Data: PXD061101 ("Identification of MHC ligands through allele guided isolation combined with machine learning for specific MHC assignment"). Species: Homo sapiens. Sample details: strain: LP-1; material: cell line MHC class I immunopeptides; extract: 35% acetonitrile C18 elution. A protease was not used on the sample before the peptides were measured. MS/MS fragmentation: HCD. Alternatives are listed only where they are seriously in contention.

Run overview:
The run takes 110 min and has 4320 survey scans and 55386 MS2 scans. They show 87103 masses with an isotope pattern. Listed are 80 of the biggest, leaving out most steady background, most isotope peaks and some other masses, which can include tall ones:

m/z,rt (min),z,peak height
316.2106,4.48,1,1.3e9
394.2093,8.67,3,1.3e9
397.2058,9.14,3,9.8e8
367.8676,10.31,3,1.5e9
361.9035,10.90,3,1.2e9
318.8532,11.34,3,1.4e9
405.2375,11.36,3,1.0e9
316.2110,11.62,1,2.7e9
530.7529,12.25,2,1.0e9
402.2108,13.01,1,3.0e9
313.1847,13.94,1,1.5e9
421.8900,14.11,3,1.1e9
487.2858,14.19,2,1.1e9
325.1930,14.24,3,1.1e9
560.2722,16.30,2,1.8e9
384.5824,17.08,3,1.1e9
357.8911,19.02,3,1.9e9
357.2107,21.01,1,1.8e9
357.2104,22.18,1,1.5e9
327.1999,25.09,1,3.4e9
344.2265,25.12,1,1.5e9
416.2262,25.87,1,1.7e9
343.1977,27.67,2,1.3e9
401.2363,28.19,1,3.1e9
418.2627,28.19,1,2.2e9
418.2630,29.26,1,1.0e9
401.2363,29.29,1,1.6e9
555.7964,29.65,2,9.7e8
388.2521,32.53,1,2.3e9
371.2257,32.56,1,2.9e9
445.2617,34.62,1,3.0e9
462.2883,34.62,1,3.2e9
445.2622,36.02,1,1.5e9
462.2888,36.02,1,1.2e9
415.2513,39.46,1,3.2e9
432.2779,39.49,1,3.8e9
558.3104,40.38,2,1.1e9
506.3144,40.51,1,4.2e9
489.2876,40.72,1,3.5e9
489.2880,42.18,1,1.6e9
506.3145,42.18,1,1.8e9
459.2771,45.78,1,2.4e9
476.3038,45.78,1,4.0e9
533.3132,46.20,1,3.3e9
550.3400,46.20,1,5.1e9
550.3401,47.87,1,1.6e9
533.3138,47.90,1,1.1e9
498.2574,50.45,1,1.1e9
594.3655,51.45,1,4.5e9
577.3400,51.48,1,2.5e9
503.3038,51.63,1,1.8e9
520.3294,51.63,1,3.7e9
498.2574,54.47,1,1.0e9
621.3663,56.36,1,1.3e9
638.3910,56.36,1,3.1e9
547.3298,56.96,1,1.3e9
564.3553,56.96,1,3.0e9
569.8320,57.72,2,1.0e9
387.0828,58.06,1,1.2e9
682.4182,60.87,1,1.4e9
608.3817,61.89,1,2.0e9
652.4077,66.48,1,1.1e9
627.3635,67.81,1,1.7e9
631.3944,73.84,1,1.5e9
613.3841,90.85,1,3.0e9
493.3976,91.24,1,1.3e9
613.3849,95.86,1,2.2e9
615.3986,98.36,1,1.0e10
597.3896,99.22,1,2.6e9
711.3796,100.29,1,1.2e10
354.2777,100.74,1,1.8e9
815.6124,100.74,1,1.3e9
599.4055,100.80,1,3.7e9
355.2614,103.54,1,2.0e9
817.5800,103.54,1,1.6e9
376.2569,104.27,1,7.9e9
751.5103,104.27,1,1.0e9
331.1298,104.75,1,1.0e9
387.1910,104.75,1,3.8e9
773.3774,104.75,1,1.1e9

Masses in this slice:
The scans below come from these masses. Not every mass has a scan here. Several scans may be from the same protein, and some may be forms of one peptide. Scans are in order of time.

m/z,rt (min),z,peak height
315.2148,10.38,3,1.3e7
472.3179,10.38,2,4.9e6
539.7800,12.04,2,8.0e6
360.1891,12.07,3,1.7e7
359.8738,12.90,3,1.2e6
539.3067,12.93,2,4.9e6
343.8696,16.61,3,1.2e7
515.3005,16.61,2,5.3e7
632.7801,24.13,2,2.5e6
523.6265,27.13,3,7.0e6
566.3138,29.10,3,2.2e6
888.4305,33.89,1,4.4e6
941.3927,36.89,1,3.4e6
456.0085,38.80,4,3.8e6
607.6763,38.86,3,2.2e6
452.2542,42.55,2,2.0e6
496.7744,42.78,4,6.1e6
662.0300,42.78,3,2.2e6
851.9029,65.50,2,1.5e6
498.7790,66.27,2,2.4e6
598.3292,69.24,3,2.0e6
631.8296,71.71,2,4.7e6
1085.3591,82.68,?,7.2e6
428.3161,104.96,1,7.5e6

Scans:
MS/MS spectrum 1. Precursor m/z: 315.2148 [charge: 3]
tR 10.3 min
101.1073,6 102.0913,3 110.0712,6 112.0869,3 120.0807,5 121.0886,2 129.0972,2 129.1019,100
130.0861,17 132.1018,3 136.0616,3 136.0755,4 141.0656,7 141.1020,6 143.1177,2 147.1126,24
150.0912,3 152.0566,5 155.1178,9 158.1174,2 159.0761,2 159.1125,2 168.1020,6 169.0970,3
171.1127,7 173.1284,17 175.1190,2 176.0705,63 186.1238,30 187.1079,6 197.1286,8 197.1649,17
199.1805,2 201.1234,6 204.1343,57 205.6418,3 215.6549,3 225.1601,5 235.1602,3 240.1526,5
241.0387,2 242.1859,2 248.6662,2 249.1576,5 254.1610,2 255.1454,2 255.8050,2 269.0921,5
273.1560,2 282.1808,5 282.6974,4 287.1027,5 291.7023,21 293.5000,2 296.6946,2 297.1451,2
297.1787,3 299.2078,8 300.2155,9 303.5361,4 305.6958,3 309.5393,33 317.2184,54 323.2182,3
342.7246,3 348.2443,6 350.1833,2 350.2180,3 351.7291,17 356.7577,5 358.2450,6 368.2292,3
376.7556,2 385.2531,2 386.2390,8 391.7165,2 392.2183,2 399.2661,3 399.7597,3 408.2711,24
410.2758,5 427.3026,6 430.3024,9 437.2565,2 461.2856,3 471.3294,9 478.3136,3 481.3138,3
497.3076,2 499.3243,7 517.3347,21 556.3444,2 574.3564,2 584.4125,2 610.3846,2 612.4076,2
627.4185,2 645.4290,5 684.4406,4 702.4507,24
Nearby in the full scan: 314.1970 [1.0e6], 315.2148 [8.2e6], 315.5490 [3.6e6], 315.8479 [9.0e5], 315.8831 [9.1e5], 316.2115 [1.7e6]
Labelled peaks: y1 +K = 147.1126, y2 +G = 204.1343, y3 +L = 317.2184, y3++ = 159.1125, y4 +I = 430.3024, y4++ = 215.6549, y5 +S = 517.3347, y6 +K = 645.4290, y6++ = 323.2182, y7 +G = 702.4507, y7++ = 351.7291, y8++ +I = 408.2711, b2 +KI = 242.1859, b3 +G = 299.2078, b4 +K = 427.3026, b6 +SI = 627.4185, b8++ +LG = 399.2661, y1-H2O = 129.1019, y1-NH3 = 130.0861, y2-H2O = 186.1238, y2-NH3 = 187.1079, y5-H2O = 499.3243, y7-H2O = 684.4406, y7-H2O++ = 342.7246, y8-NH3++ = 399.7597, b2-NH3 = 225.1601, b3-NH3 = 282.1808, b3-H2O++ = 141.1020, b4-NH3 = 410.2758, b4-NH3++ = 205.6418, b5-NH3 = 497.3076, b5-H2O++ = 248.6662, b5-NH3++ = 249.1576, b6-NH3++ = 305.6958, a1 = 101.1073, precursor-NH3+++ = 309.5393, internal IG-CO = 143.1177, internal IG = 171.1127, internal SI-CO = 173.1284, internal SI = 201.1234, internal GKS-H2O = 255.1454, internal GKS = 273.1560, internal IGKS = 386.2390
Candidate sequences:
- KIGKSILGK | 0.99

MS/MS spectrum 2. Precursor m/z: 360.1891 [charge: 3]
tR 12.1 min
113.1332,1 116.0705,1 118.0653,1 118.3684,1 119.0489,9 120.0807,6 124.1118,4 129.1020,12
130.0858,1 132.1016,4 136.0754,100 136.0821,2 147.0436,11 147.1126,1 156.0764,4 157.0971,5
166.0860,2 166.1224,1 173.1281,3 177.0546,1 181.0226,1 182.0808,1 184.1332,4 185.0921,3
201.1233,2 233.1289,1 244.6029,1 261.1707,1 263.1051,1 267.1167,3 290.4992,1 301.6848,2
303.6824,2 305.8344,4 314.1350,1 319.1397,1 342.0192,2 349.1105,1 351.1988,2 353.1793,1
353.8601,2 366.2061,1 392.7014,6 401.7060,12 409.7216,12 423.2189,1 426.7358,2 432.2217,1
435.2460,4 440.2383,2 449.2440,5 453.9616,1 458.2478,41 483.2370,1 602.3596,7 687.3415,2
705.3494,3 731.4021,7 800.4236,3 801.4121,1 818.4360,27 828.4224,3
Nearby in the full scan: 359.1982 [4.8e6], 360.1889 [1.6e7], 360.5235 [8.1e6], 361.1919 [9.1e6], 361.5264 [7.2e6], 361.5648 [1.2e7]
Labelled peaks: y1 +L = 132.1016, y5 = 602.3596, y5++ = 301.6848, y6 +E = 731.4021, y6++ = 366.2061, y7 +S = 818.4360, y7++ = 409.7216, y8++ +P = 458.2478, y8+++ = 305.8344, y7-H2O = 800.4236, y7-NH3 = 801.4121, y8-H2O++ = 449.2440, a2 = 233.1289, internal PS-CO = 157.0971, internal PS = 185.0921, internal PSE = 314.1350, Y immonium = 136.0754
Candidate sequences:
- YPSEKRGEL | 0.99

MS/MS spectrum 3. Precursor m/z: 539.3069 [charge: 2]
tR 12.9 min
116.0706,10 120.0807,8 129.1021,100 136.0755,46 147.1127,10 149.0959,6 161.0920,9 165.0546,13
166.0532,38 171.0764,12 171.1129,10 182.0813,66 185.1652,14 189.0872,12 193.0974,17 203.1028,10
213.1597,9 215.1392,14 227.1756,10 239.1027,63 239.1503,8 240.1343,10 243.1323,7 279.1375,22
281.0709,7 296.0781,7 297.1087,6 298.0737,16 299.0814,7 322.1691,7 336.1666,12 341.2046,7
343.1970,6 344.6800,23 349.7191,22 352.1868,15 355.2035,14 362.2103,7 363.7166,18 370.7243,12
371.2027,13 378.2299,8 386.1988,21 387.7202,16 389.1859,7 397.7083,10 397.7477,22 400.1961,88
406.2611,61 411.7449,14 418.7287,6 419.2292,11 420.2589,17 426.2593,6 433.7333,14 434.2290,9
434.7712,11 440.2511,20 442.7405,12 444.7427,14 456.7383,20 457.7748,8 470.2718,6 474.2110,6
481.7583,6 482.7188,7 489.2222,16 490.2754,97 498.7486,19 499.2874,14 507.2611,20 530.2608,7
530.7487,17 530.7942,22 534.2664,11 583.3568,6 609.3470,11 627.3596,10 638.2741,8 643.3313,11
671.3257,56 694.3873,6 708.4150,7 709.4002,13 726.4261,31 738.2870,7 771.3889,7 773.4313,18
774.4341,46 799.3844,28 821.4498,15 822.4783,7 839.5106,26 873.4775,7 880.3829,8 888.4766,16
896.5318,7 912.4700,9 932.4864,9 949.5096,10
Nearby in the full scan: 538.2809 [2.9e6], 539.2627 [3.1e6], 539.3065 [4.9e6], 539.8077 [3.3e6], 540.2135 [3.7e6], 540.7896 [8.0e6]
Labelled peaks: y1 +Y = 182.0813, y2 +G = 239.1027, y3 +L = 352.1868, y7 = 821.4498, y8 +Q = 949.5096, b3 +KQN = 371.2027, b5 +KQ = 627.3596, b6 +V = 726.4261, b6++ = 363.7166, b7 +L = 839.5106, b7++ = 420.2589, b8 +G = 896.5318, y8-NH3 = 932.4864, b2-H2O = 239.1503, b2-NH3 = 240.1343, b5-H2O = 609.3470, b6-H2O = 708.4150, b6-NH3 = 709.4002, b6-NH3++ = 355.2035, b7-NH3 = 822.4783, b7-NH3++ = 411.7449, precursor-NH3++ = 530.7942, internal NKQV = 470.2718, Y immonium = 136.0755
Candidate sequences:
- KQNKQVLGY | 0.99

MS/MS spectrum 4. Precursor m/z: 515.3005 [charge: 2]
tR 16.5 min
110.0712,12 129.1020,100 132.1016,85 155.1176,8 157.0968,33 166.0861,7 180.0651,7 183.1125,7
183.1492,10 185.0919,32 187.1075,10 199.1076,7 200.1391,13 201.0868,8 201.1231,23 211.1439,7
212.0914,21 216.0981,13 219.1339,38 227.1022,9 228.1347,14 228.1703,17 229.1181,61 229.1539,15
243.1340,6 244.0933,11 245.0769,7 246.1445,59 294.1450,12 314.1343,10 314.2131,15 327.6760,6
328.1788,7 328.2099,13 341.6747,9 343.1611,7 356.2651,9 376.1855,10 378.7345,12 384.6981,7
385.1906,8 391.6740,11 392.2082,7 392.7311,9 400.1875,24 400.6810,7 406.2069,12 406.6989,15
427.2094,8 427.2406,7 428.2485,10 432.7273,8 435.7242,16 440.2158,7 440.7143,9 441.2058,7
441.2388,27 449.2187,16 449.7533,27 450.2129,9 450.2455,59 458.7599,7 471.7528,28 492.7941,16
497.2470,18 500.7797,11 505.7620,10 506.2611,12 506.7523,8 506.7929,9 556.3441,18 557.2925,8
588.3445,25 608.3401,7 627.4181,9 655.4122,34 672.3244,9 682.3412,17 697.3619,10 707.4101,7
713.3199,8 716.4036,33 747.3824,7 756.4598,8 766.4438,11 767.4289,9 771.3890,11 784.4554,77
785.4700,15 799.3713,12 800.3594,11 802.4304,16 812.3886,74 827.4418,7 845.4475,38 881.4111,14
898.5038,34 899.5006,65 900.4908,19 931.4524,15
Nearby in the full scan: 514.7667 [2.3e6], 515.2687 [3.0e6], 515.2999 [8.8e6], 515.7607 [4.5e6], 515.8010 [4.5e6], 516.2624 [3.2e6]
Labelled peaks: y1 +L = 132.1016, y2 +N = 246.1445, y7 = 802.4304, b2 +KV = 228.1703, b3 +K = 356.2651, b6 +ELG = 655.4122, b6++ = 328.2099, b7 +E = 784.4554, b7++ = 392.7311, b8 +N = 898.5038, b8++ = 449.7533, y2-H2O = 228.1347, y2-NH3 = 229.1181, b2-NH3 = 211.1439, b7-H2O = 766.4438, b7-NH3 = 767.4289, b8-NH3++ = 441.2388, a6 = 627.4181, a7 = 756.4598, internal KELG = 428.2485
Candidate sequences:
- KVKELGENL | 0.90
- VKKDALENL | 0.05

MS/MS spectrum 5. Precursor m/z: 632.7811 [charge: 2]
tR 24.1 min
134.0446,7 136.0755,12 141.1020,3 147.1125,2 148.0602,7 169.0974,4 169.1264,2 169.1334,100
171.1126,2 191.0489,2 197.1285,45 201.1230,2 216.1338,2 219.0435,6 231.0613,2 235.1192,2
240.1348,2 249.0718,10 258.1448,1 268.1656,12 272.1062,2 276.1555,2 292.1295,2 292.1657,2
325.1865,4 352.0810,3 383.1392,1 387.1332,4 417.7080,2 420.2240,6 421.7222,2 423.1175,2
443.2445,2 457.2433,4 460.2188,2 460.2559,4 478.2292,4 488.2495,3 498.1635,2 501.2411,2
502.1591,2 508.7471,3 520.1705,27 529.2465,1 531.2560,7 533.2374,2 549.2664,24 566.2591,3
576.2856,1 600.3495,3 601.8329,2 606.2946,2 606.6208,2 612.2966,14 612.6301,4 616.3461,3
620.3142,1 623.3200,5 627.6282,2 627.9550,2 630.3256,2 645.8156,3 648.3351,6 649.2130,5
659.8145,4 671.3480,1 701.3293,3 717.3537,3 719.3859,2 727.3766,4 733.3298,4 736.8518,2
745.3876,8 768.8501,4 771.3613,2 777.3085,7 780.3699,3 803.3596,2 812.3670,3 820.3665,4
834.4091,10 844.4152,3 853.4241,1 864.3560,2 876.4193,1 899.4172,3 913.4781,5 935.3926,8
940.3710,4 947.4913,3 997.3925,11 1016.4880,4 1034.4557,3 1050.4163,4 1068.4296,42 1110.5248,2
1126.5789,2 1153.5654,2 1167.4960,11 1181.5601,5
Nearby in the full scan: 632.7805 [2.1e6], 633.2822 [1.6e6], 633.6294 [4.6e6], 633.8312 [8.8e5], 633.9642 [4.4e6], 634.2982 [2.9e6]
Labelled peaks: y1 +D = 134.0446, y2 +D = 249.0718, y3 +C = 352.0810, y4 +A = 423.1175, y5 +P = 520.1705, y6 +E = 649.2130, y7 +K = 777.3085, y8 +Y = 940.3710, y9 +G = 997.3925, y10 +A = 1068.4296, y11 +V = 1167.4960, b2 +PV = 197.1285, b3 +A = 268.1656, b4 +G = 325.1865, b5 +Y = 488.2495, b6 +K = 616.3461, b7 +E = 745.3876, b8++ +P = 421.7222, b9 +A = 913.4781, b9++ = 457.2433, b10 +C = 1016.4880, b10++ = 508.7471, b11++ +D = 566.2591, y2-H2O = 231.0613, y5-H2O = 502.1591, y10-H2O = 1050.4163, b7-H2O = 727.3766, a2 = 169.1334, a5 = 460.2559, internal PA-CO = 141.1020, internal PA = 169.0974, internal VA = 171.1126, internal CD-CO = 191.0489, internal CD = 219.0435, internal KE-H2O = 240.1348, internal KE = 258.1448, internal PAC = 272.1062, internal AGY = 292.1295, internal YK = 292.1657, internal PACD = 387.1332, internal AGYK = 420.2240, internal GYKE = 478.2292, Y immonium = 136.0755
Candidate sequences:
- PVAGYKEPACDD | 0.99

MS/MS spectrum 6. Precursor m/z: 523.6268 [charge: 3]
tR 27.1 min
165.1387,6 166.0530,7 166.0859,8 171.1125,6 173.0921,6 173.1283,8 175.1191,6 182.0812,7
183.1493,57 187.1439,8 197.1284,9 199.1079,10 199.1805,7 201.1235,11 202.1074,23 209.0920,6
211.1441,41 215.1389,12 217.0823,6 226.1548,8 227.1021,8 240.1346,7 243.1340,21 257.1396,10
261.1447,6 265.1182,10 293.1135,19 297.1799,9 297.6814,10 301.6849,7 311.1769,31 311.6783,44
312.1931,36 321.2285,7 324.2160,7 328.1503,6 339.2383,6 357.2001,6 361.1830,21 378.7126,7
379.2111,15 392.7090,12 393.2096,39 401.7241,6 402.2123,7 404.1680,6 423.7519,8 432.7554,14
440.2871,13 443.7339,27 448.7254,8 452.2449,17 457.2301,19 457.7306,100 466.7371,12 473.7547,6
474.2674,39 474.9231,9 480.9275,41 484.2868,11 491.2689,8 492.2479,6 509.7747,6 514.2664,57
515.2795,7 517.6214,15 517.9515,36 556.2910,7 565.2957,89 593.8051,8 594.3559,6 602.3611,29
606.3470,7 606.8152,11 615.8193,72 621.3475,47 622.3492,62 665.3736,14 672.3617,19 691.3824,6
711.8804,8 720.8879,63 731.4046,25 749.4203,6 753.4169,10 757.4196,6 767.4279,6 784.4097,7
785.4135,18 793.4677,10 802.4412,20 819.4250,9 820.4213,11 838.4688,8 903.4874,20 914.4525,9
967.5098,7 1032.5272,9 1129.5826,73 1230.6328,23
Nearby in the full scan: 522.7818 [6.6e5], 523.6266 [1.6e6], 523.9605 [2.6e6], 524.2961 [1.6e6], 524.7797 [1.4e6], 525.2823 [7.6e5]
Labelled peaks: y3 +ARD = 361.1830, y4 +L = 474.2674, y5 +K = 602.3611, y5++ = 301.6849, y6 +E = 731.4046, y7 +A = 802.4412, y7++ = 401.7241, y8 +T = 903.4874, y8++ = 452.2449, y9 +E = 1032.5272, y10 +P = 1129.5826, y10++ = 565.2957, y11 +T = 1230.6328, y11++ = 615.8193, y12++ +I = 672.3617, y13++ +P = 720.8879, y13+++ = 480.9275, b2 +KP = 226.1548, b3 +I = 339.2383, b4 +T = 440.2871, b7 +PET = 767.4279, b8 +A = 838.4688, b9 +E = 967.5098, y6-H2O++ = 357.2001, y7-NH3 = 785.4135, y7-NH3++ = 393.2096, y8-NH3++ = 443.7339, y10-H2O++ = 556.2910, y11-H2O++ = 606.8152, y13-H2O++ = 711.8804, b3-H2O = 321.2285, b7-H2O = 749.4203, precursor-H2O+++ = 517.6214, precursor-NH3+++ = 517.9515, internal TP-CO = 171.1125, internal TA = 173.0921, internal PI-CO = 183.1493, internal IT-CO = 187.1439, internal IT-H2O = 197.1284, internal TP = 199.1079, internal PE-H2O = 209.0920, internal PI = 211.1441, internal IT = 215.1389, internal PE = 227.1021, internal PIT = 312.1931, internal TPE = 328.1503
Candidate sequences:
- KPITPETAEKLARD | 0.99

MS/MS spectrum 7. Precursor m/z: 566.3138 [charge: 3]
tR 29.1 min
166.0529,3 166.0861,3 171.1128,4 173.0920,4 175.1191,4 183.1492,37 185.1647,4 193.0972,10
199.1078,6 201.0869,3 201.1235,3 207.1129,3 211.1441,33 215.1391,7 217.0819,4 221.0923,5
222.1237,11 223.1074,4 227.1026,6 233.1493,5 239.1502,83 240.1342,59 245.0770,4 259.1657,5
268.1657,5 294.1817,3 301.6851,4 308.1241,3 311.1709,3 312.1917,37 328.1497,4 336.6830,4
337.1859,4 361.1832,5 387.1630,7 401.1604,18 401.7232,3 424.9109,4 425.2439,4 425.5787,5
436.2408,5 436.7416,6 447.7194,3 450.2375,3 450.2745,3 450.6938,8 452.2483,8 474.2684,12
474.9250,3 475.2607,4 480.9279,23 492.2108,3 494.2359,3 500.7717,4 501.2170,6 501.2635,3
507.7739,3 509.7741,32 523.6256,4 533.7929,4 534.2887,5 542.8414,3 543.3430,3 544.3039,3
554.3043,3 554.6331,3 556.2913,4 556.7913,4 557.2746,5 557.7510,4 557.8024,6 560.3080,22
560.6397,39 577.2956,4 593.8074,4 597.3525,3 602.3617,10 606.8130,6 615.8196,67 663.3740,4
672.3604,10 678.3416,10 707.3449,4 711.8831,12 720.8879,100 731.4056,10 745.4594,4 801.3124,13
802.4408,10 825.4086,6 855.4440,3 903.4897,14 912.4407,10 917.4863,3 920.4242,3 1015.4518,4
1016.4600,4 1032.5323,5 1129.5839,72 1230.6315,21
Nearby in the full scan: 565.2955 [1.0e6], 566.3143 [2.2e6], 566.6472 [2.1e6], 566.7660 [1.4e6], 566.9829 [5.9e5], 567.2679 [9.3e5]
Compared with scan 6, this peptide measures about 128.06 Da heavier. The peaks in common include scan 6's y8++, y9, y10, y11, y11++, y12++, y13++ and y13+++.
Labelled peaks: y3 +ARD = 361.1832, y4 +L = 474.2684, y5 +K = 602.3617, y5++ = 301.6851, y6 +E = 731.4056, y7 +A = 802.4408, y7++ = 401.7232, y8 +T = 903.4897, y8++ = 452.2483, y9 +E = 1032.5323, y10 +P = 1129.5839, y11 +T = 1230.6315, y11++ = 615.8196, y12++ +I = 672.3604, y13++ +P = 720.8879, y13+++ = 480.9279, y14+++ +K = 523.6256, y10-H2O++ = 556.2913, y11-H2O++ = 606.8130, y13-H2O++ = 711.8831, b2-H2O = 239.1502, b2-NH3 = 240.1342, b3-NH3 = 337.1859, b4-NH3 = 450.2745, precursor-H2O+++ = 560.3080, precursor-NH3+++ = 560.6397, internal TP-CO = 171.1128, internal TA = 173.0920, internal PI-CO = 183.1492, internal TP = 199.1078, internal AE = 201.0869, internal PI = 211.1441, internal IT = 215.1391, internal PE = 227.1026, internal PIT-H2O = 294.1817, internal PIT = 312.1917, internal TPE = 328.1497, y10-H2O++ isotope = 556.7913
Candidate sequences:
- QKPITPETAEKLARD | 0.99

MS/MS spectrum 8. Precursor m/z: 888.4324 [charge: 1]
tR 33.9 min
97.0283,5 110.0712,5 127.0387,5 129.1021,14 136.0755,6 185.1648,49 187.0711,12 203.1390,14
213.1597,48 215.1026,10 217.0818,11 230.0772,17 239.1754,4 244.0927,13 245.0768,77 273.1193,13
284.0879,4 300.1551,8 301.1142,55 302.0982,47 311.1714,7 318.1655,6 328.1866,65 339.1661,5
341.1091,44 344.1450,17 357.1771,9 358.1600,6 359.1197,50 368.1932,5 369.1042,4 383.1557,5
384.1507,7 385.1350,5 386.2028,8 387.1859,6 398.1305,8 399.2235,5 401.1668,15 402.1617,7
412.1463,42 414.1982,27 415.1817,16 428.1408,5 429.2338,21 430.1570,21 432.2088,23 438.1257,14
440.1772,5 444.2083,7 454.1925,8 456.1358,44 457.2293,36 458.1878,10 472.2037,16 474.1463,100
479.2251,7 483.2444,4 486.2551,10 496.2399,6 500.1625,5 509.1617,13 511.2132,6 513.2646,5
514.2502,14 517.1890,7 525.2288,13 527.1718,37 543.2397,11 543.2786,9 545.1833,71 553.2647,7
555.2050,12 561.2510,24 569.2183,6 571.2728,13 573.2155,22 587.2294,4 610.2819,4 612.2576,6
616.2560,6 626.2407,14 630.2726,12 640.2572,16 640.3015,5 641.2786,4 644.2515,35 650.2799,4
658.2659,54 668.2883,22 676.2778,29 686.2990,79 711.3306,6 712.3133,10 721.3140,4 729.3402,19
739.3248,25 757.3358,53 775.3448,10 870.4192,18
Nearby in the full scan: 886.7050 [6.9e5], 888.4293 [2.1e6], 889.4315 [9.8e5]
Labelled peaks: y2 +AL = 203.1390, y3 +D = 318.1655, y5 +GG = 432.2088, y6 +E = 561.2510, y7 +D = 676.2778, y8 +V = 775.3448, b2 +IV = 213.1597, b3 +D = 328.1866, b4 +E = 457.2293, b5 +G = 514.2502, b6 +G = 571.2728, b7 +D = 686.2990, b8 +A = 757.3358, y3-H2O = 300.1551, y4-H2O = 357.1771, y5-H2O = 414.1982, y6-H2O = 543.2397, y7-H2O = 658.2659, b5-H2O = 496.2399, b6-H2O = 553.2647, b7-H2O = 668.2883, b8-H2O = 739.3248, a2 = 185.1648, a4 = 429.2338, a5 = 486.2551, a6 = 543.2786, a8 = 729.3402, precursor-H2O = 870.4192, internal GGD = 230.0772, internal EGG = 244.0927, internal DEG-H2O = 284.0879, internal GGDA = 301.1142, internal DEG = 302.0982, internal VDE = 344.1450, internal DEGG = 359.1197, internal VDEG = 401.1668
Candidate sequences:
- IVDEGGDAL | 0.99

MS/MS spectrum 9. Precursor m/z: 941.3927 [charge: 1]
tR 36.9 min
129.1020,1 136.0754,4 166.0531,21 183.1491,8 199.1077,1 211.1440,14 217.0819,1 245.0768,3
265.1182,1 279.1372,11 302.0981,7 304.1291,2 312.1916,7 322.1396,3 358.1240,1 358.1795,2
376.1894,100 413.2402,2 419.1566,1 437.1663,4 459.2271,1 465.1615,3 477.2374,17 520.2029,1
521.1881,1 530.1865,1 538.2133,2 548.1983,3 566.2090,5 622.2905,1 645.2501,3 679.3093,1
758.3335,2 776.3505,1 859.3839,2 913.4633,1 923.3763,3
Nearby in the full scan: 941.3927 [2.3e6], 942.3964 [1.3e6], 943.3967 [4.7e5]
Labelled peaks: y1 +M[Oxidation] = 166.0531, y2 +L = 279.1372, y3 +P = 376.1894, y4 +T = 477.2374, b2 +DE = 245.0768, b3 +G = 302.0981, b4 +Y = 465.1615, b5 +T = 566.2090, b7 +PL = 776.3505, y3-CH4SO = 312.1916, y3-H2O = 358.1795, y4-CH4SO = 413.2402, y4-H2O = 459.2271, y5-H2O = 622.2905, y6-H2O = 679.3093, b5-H2O = 548.1983, b6-H2O = 645.2501, b7-H2O = 758.3335, a2 = 217.0819, a4 = 437.1663, a5 = 538.2133, precursor-H2O = 923.3763, internal PL-CO = 183.1491, internal TP = 199.1077, internal PL = 211.1440, internal YT = 265.1182, internal GYT-H2O = 304.1291, internal GYT = 322.1396, Y immonium = 136.0754
Candidate sequences:
- DEGYTPLM[Oxidation] | 0.99

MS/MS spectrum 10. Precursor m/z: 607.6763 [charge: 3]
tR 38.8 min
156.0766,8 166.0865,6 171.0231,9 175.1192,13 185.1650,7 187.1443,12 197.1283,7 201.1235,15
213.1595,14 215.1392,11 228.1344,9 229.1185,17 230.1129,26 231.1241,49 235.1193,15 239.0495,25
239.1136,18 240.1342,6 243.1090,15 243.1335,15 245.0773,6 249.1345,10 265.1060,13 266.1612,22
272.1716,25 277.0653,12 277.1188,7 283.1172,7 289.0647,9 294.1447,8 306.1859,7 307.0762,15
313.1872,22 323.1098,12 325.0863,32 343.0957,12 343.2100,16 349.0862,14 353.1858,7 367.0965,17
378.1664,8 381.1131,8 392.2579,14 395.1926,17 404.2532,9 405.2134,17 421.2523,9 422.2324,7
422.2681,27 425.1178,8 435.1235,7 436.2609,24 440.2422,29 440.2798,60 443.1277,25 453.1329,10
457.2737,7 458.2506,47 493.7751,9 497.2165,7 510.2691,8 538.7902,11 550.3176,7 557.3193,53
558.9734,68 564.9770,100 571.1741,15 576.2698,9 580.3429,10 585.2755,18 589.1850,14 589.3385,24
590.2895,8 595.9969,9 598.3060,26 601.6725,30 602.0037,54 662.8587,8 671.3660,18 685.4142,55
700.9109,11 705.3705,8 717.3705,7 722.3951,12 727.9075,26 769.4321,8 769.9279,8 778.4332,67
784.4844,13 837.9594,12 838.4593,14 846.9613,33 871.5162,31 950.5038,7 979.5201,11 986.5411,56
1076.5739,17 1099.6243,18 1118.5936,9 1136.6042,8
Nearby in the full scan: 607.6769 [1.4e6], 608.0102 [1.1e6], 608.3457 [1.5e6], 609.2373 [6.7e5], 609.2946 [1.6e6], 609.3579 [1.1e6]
Labelled peaks: y1 +R = 175.1192, y2 +P = 272.1716, y3 +W = 458.2506, y4 +V = 557.3193, y5 +K = 685.4142, y5++ = 343.2100, y6 +V = 784.4844, y7 +S = 871.5162, y7++ = 436.2609, y8 +D = 986.5411, y8++ = 493.7751, y9 +I = 1099.6243, y9++ = 550.3176, y11++ +NQ = 671.3660, y12++ +L = 727.9075, y13++ +T = 778.4332, y14++ +H = 846.9613, y14+++ = 564.9770, b2 +KH = 266.1612, b6 = 722.3951, b8 +ID = 950.5038, b10 +SV = 1136.6042, y3-H2O = 440.2422, y11-NH3++ = 662.8587, y13-H2O++ = 769.4321, y14-H2O++ = 837.9594, b2-NH3 = 249.1345, b6-NH3 = 705.3705, b6-NH3++ = 353.1858, b9-H2O++ = 510.2691, b10-H2O = 1118.5936, precursor-H2O+++ = 601.6725, precursor-NH3+++ = 602.0037, y13-H2O++ isotope = 769.9279, y14-H2O++ isotope = 838.4593
Candidate sequences:
- KHTLNQIDSVKVWPR | 0.99

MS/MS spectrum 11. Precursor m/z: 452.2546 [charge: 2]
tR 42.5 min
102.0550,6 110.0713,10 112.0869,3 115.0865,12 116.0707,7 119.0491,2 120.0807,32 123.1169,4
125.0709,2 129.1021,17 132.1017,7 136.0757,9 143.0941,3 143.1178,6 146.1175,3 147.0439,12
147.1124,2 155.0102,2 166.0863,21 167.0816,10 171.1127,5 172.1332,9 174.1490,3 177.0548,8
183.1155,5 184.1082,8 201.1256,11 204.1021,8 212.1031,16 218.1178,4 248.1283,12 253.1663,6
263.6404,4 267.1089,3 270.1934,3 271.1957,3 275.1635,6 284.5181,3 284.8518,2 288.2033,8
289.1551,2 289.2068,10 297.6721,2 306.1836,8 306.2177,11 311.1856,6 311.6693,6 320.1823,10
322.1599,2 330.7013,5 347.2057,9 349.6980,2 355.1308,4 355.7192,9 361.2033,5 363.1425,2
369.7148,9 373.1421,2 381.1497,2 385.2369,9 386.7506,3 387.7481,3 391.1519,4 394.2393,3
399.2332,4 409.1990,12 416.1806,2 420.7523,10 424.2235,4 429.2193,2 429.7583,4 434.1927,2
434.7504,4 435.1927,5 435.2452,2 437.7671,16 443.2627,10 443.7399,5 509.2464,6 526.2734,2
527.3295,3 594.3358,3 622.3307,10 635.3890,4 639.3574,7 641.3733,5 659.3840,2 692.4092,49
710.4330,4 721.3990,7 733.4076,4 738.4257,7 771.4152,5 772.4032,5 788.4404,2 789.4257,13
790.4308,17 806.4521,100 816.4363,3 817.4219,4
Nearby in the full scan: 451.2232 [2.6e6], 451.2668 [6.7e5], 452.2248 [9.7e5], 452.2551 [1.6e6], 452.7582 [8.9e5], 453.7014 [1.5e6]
Labelled peaks: y1 +F = 166.0863, y5 = 635.3890, y6 +G = 692.4092, y7 +N = 806.4521, b2 +PN = 212.1031, b5 +GTR = 526.2734, b5++ = 263.6404, b6 +L = 639.3574, b6++ = 320.1823, b7 +V = 738.4257, b7++ = 369.7148, y7-H2O = 788.4404, y7-NH3 = 789.4257, b5-NH3 = 509.2464, b6-NH3 = 622.3307, b6-NH3++ = 311.6693, b7-NH3 = 721.3990, b7-NH3++ = 361.2033, a2 = 184.1082, a7 = 710.4330, precursor-NH3++ = 443.7399, internal RL = 270.1934, internal NGTR = 429.2193, R-NH3 immonium = 112.0869, F immonium = 120.0807
Candidate sequences:
- PNGTRLVF | 0.99

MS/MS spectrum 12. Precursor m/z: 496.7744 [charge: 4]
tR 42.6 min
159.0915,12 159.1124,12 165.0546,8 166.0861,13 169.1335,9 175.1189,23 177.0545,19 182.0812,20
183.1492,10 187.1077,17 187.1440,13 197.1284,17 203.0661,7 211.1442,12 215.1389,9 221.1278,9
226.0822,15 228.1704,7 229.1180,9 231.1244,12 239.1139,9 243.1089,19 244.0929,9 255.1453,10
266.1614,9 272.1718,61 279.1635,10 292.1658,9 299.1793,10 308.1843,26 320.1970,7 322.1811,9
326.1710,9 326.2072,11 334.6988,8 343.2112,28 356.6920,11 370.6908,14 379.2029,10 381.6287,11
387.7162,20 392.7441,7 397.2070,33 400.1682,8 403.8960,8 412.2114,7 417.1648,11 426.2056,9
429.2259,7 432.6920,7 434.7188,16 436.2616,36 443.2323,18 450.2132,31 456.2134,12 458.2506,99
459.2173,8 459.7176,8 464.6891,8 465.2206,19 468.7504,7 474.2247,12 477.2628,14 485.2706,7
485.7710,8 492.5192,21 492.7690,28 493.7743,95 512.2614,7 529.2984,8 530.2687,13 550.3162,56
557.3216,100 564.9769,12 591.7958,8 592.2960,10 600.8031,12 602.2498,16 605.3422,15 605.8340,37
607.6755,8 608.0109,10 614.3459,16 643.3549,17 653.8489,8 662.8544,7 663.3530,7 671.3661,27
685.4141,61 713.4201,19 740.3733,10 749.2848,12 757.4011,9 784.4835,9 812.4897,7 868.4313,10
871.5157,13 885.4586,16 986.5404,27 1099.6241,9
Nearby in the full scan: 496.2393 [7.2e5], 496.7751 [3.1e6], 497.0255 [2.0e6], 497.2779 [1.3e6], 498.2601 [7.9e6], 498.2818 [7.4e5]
Relative to scan 10, this peptide measures about 163.06 Da heavier. Recurring here: scan 10's y7, y7++, y8, y8++, y9, y9++, y11++ and y14+++. Shifted by that mass: that scan's b2 to 429.2259 (b3 here), b6 to 885.4586 (b7 here).
Labelled peaks: y1 +R = 175.1189, y2 +P = 272.1718, y3 +W = 458.2506, y4 +V = 557.3216, y4++ = 279.1635, y5 +K = 685.4141, y5++ = 343.2112, y6 +V = 784.4835, y6++ = 392.7441, y7 +S = 871.5157, y7++ = 436.2616, y8 +D = 986.5404, y8++ = 493.7743, y9 +I = 1099.6241, y9++ = 550.3162, y10++ +Q = 614.3459, y11++ +N = 671.3661, y14+++ +HTL = 564.9769, y15+++ +K = 607.6755, b2 +YK = 292.1658, b3 +H = 429.2259, b4 +T = 530.2687, b5 +L = 643.3549, b5++ = 322.1811, b6 +N = 757.4011, b6++ = 379.2029, b7 +Q = 885.4586, b7++ = 443.2323, b10++ +IDS = 600.8031, y2-NH3 = 255.1453, y5-NH3++ = 334.6988, y10-H2O++ = 605.3422, y10-NH3++ = 605.8340, y11-NH3++ = 662.8544, b4-H2O = 512.2614, b6-NH3 = 740.3733, b6-NH3++ = 370.6908, b7-NH3 = 868.4313, b7-NH3++ = 434.7188, b10-H2O++ = 591.7958, b10-NH3++ = 592.2960, precursor-NH3++++ = 492.5192, internal SV-CO = 159.1124, internal SV = 187.1077, internal TL-CO = 187.1440, internal TL-H2O = 197.1284, internal DS = 203.0661, internal TL = 215.1389, internal VK = 228.1704, internal ID = 229.1180, internal HT = 239.1139, internal NQ = 243.1089, internal KH = 266.1614, W immonium = 159.0915, precursor-NH3++++ isotope = 492.7690, y15+++ isotope = 608.0109, y11-NH3++ isotope = 663.3530
Candidate sequences:
- YKHTLNQIDSVKVWPR | 0.99

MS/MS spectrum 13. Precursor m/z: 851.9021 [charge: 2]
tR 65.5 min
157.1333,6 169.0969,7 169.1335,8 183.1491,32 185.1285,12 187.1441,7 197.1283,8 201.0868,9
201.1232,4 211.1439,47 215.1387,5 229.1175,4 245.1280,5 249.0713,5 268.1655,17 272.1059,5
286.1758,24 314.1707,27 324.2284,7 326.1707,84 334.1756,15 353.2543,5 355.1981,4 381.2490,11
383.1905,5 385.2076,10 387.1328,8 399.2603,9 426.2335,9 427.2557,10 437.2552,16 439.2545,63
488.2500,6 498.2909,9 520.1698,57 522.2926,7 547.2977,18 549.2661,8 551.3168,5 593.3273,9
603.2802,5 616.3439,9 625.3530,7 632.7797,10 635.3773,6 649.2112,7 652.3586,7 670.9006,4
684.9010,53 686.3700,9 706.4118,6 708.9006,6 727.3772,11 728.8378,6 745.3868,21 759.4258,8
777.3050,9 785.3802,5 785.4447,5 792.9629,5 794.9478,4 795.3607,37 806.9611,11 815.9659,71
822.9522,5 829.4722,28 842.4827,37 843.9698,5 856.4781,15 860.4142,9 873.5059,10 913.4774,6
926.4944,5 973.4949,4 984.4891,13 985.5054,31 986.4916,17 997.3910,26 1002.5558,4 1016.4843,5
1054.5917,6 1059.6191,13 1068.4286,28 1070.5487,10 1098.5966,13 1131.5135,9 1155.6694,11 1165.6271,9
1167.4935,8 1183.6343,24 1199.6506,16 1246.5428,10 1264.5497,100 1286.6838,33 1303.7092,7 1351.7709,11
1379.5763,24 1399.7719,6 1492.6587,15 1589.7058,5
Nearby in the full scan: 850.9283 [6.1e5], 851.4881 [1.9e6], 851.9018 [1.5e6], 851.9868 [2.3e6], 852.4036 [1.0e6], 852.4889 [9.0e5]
Compared with scan 5, this peptide measures about 438.24 Da heavier. Shared peaks include that scan's y2, y5, y6, y7, y9, y10 and y11. Shifted by that mass: scan 5's b2 to 635.3773 (b6 here), b3 to 706.4118 (b7 here), b5 to 926.4944 (b9 here), b6 to 1054.5917 (b10 here), b7 to 1183.6343 (b11 here).
Labelled peaks: y2 +DD = 249.0713, y5 +PAC = 520.1698, y6 +E = 649.2112, y7 +K = 777.3050, y9 +GY = 997.3910, y10 +A = 1068.4286, y11 +V = 1167.4935, y12 +P = 1264.5497, y12++ = 632.7797, y13 +D = 1379.5763, y14 +L = 1492.6587, y15 +P = 1589.7058, y15++ = 795.3607, b2 +IP = 211.1439, b3 +L = 324.2284, b4 +D = 439.2545, b6 +PV = 635.3773, b7 +A = 706.4118, b9 +GY = 926.4944, b10 +K = 1054.5917, b11 +E = 1183.6343, b15++ = 785.3802, y12-H2O = 1246.5428, b11-H2O = 1165.6271, a2 = 183.1491, internal PVA = 268.1655, internal PAC = 272.1059, internal PLD = 326.1707, internal KEP = 355.1981, internal DPVA = 383.1905, internal PACD = 387.1328, internal KEPA = 426.2335, internal PVAGY = 488.2500, internal PLDPV = 522.2926, internal PLDPVA = 593.3273, internal PVAGYK = 616.3439
Candidate sequences:
- IPLDPVAGYKEPACDD | 0.99

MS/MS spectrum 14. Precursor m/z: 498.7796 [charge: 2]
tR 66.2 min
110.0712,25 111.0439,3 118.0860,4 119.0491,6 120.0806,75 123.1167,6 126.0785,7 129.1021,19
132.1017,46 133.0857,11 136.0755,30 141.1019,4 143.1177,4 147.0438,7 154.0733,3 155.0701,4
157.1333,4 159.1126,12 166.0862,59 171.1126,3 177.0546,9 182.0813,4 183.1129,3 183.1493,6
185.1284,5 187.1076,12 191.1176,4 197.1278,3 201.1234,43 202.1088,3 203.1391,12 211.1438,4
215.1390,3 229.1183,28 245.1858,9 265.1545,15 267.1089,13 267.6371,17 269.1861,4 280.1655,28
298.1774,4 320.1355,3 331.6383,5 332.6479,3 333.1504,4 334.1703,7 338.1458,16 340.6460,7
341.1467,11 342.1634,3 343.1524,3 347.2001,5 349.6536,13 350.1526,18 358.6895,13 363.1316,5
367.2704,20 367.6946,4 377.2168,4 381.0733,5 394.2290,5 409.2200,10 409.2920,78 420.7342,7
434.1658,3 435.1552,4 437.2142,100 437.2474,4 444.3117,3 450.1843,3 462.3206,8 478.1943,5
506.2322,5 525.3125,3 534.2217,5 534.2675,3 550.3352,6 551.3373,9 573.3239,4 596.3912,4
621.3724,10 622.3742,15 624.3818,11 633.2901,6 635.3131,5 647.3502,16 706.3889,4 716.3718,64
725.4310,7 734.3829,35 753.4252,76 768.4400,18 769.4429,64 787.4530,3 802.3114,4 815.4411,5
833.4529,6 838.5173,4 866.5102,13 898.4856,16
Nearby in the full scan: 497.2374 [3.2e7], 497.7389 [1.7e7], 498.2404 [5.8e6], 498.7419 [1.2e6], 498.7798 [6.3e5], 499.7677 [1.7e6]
Labelled peaks: y1 +Y = 182.0813, y3 +RV = 437.2474, y4 +I = 550.3352, y5 +A = 621.3724, y6 +F = 768.4400, b2 +VE = 229.1183, a2 = 201.1234, F immonium = 120.0806, Y immonium = 136.0755
Candidate sequences:
- VEFAIRVY | 0.50

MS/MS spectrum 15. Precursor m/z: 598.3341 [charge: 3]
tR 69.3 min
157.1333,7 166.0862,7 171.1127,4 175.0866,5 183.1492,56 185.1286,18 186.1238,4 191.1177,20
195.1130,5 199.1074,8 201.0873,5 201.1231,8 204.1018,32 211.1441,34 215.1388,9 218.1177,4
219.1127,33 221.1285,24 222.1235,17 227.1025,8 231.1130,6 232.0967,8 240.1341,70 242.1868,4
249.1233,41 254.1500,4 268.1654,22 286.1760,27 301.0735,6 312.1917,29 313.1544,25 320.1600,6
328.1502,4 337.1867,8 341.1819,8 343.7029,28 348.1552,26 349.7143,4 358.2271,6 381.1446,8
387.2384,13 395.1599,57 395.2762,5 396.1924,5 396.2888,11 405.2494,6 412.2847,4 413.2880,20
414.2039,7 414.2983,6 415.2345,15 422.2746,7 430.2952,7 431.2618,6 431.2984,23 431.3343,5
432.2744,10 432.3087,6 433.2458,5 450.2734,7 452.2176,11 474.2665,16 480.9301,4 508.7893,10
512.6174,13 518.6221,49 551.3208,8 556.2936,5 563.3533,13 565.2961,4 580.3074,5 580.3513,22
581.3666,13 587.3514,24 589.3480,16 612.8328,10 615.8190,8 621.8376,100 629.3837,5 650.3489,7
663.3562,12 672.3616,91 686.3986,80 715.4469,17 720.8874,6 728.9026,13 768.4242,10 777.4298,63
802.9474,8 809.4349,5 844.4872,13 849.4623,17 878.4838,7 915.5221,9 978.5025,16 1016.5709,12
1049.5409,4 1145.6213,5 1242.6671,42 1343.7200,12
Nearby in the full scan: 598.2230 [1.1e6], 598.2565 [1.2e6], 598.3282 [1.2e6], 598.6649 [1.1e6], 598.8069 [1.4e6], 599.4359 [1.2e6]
Labelled peaks: y4 = 474.2665, y5 +L = 587.3514, y6 +K = 715.4469, y6++ = 358.2271, y7 +E = 844.4872, y8 +A = 915.5221, y9 +T = 1016.5709, y9++ = 508.7893, y10 +E = 1145.6213, y11 +P = 1242.6671, y11++ = 621.8376, y12 +T = 1343.7200, y12++ = 672.3616, y13++ +I = 728.9026, y14++ +P = 777.4298, y14+++ = 518.6221, b2 +[Gln->pyro-Glu]-QK = 240.1341, b3 +P = 337.1867, b4 +I = 450.2734, b5 +T = 551.3208, y6-NH3++ = 349.7143, y11-H2O++ = 612.8328, y12-H2O++ = 663.3562, y14-H2O++ = 768.4242, b2-H2O = 222.1235, b3-NH3 = 320.1600, b4-NH3 = 433.2458, a4 = 422.2746, internal PIT = 312.1917, internal TPE = 328.1502
Candidate sequences:
- [Gln->pyro-Glu]-QKPITPETAEKLARDL | 0.99

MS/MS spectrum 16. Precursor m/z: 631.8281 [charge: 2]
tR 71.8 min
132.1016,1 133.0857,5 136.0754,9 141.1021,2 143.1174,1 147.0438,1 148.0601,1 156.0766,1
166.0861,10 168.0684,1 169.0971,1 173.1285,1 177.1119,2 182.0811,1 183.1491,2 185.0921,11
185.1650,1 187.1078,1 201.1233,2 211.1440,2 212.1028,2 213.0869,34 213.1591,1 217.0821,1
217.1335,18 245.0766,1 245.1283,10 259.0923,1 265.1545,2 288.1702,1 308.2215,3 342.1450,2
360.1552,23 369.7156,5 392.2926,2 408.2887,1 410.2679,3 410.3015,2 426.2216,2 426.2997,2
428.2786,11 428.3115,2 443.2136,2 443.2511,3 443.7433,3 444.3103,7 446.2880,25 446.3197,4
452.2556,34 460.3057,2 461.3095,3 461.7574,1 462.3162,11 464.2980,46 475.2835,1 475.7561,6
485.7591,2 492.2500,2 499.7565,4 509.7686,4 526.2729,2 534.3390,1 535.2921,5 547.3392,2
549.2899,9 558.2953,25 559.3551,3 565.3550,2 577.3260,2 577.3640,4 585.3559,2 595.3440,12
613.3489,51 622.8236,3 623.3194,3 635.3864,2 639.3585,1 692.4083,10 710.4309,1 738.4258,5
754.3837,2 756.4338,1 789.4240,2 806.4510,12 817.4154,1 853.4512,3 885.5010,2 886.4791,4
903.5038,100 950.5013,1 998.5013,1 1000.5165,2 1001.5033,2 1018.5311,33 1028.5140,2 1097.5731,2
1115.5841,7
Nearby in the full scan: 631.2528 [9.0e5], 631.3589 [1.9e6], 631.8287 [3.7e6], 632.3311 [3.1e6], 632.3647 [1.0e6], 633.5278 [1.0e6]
Against scan 11, this peptide measures about 359.15 Da heavier. Shared peaks include scan 11's y1, y5, y6 and y7. Moved by the same mass, divided by the ion's charge: scan 11's b5++ to 443.2136 (b8++ here), b6 to 998.5013 (b9 here), b6++ to 499.7565 (b9++ here), b7 to 1097.5731 (b10 here), b7++ to 549.2899 (b10++ here).
Labelled peaks: y1 +F = 166.0861, y2 +V = 265.1545, y4 +RL = 534.3390, y5 +T = 635.3864, y6 +G = 692.4083, y7 +N = 806.4510, y8 +P = 903.5038, y8++ = 452.2556, y9 +D = 1018.5311, y9++ = 509.7686, y10 +P = 1115.5841, y10++ = 558.2953, b2 +FP = 245.1283, b3 +D = 360.1552, b8++ = 443.2136, b9 +L = 998.5013, b9++ = 499.7565, b10 +V = 1097.5731, b10++ = 549.2899, y7-NH3 = 789.4240, y8-H2O = 885.5010, y8-NH3 = 886.4791, y8-H2O++ = 443.2511, y8-NH3++ = 443.7433, y9-H2O = 1000.5165, y9-NH3 = 1001.5033, b3-H2O = 342.1450, a2 = 217.1335, precursor-H2O++ = 622.8236, precursor-NH3++ = 623.3194, internal PD-CO = 185.0921, internal LV-CO = 185.1650, internal PN = 212.1028, internal PD = 213.0869, internal LV = 213.1591, internal PNGTR = 526.2729, internal PNGTRL = 639.3585
Candidate sequences:
- FPDPNGTRLVF | 0.99

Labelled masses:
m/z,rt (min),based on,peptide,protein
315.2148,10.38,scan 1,KIGKSILGK,EEF2K
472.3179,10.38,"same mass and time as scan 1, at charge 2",KIGKSILGK,EEF2K
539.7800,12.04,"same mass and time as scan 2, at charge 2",YPSEKRGEL,EEF2K
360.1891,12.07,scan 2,YPSEKRGEL,EEF2K
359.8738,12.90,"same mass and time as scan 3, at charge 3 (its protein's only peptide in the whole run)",KQNKQVLGY,DNAJC4 (rests on one peptide)
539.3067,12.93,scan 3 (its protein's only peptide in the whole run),KQNKQVLGY,DNAJC4 (rests on one peptide)
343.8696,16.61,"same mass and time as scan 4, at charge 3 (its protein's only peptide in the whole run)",KVKELGENL,PPP2R1B (rests on one peptide)
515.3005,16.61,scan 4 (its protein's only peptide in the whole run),KVKELGENL,PPP2R1B (rests on one peptide)
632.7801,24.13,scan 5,PVAGYKEPACDD,"AHSG of Bos taurus, a contaminant"
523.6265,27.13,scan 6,KPITPETAEKLARD,CDC42
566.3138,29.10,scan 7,QKPITPETAEKLARD,CDC42
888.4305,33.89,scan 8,IVDEGGDAL,PWP2
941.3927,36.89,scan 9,DEGYTPLM[Oxidation],ANKHD1 (or a close relative)
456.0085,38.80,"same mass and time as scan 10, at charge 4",KHTLNQIDSVKVWPR,"AHSG of Bos taurus, a contaminant"
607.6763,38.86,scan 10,KHTLNQIDSVKVWPR,"AHSG of Bos taurus, a contaminant"
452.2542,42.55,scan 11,PNGTRLVF,WDR19
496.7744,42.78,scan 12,YKHTLNQIDSVKVWPR,"AHSG of Bos taurus, a contaminant"
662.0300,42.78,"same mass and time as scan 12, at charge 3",YKHTLNQIDSVKVWPR,"AHSG of Bos taurus, a contaminant"
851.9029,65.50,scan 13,IPLDPVAGYKEPACDD,"AHSG of Bos taurus, a contaminant"
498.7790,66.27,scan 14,VEFAIRVY (only a guess),"WDR19, if the peptide is right"
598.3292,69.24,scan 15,[Gln->pyro-Glu]-QKPITPETAEKLARDL,CDC42
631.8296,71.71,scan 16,FPDPNGTRLVF,WDR19
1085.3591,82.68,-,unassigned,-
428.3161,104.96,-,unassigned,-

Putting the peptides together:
- Scans 1 and 2: 2 peptides of Eukaryotic elongation factor 2 kinase (EEF2K, O00418). These scans cover residues 443-451 and 517-525 of its 725 residues.
- Scans 5, 10, 12 and 13: 4 peptides of Alpha-2-HS-glycoprotein (AHSG, P12763, Bos taurus), a common contaminant. These scans cover residues 19-34 and 56-71 of its 359 residues.
- Scans 6, 7 and 15: 3 peptides of Cell division control protein 42 homolog (CDC42, P60953). These scans cover residues 134-149 of its 191 residues.
- Scans 11 and 16: 2 peptides of WD repeat-containing protein 19 (WDR19, Q8NEZ3). These scans cover residues 521-531 of its 1342 residues. Scan 14 may belong here too.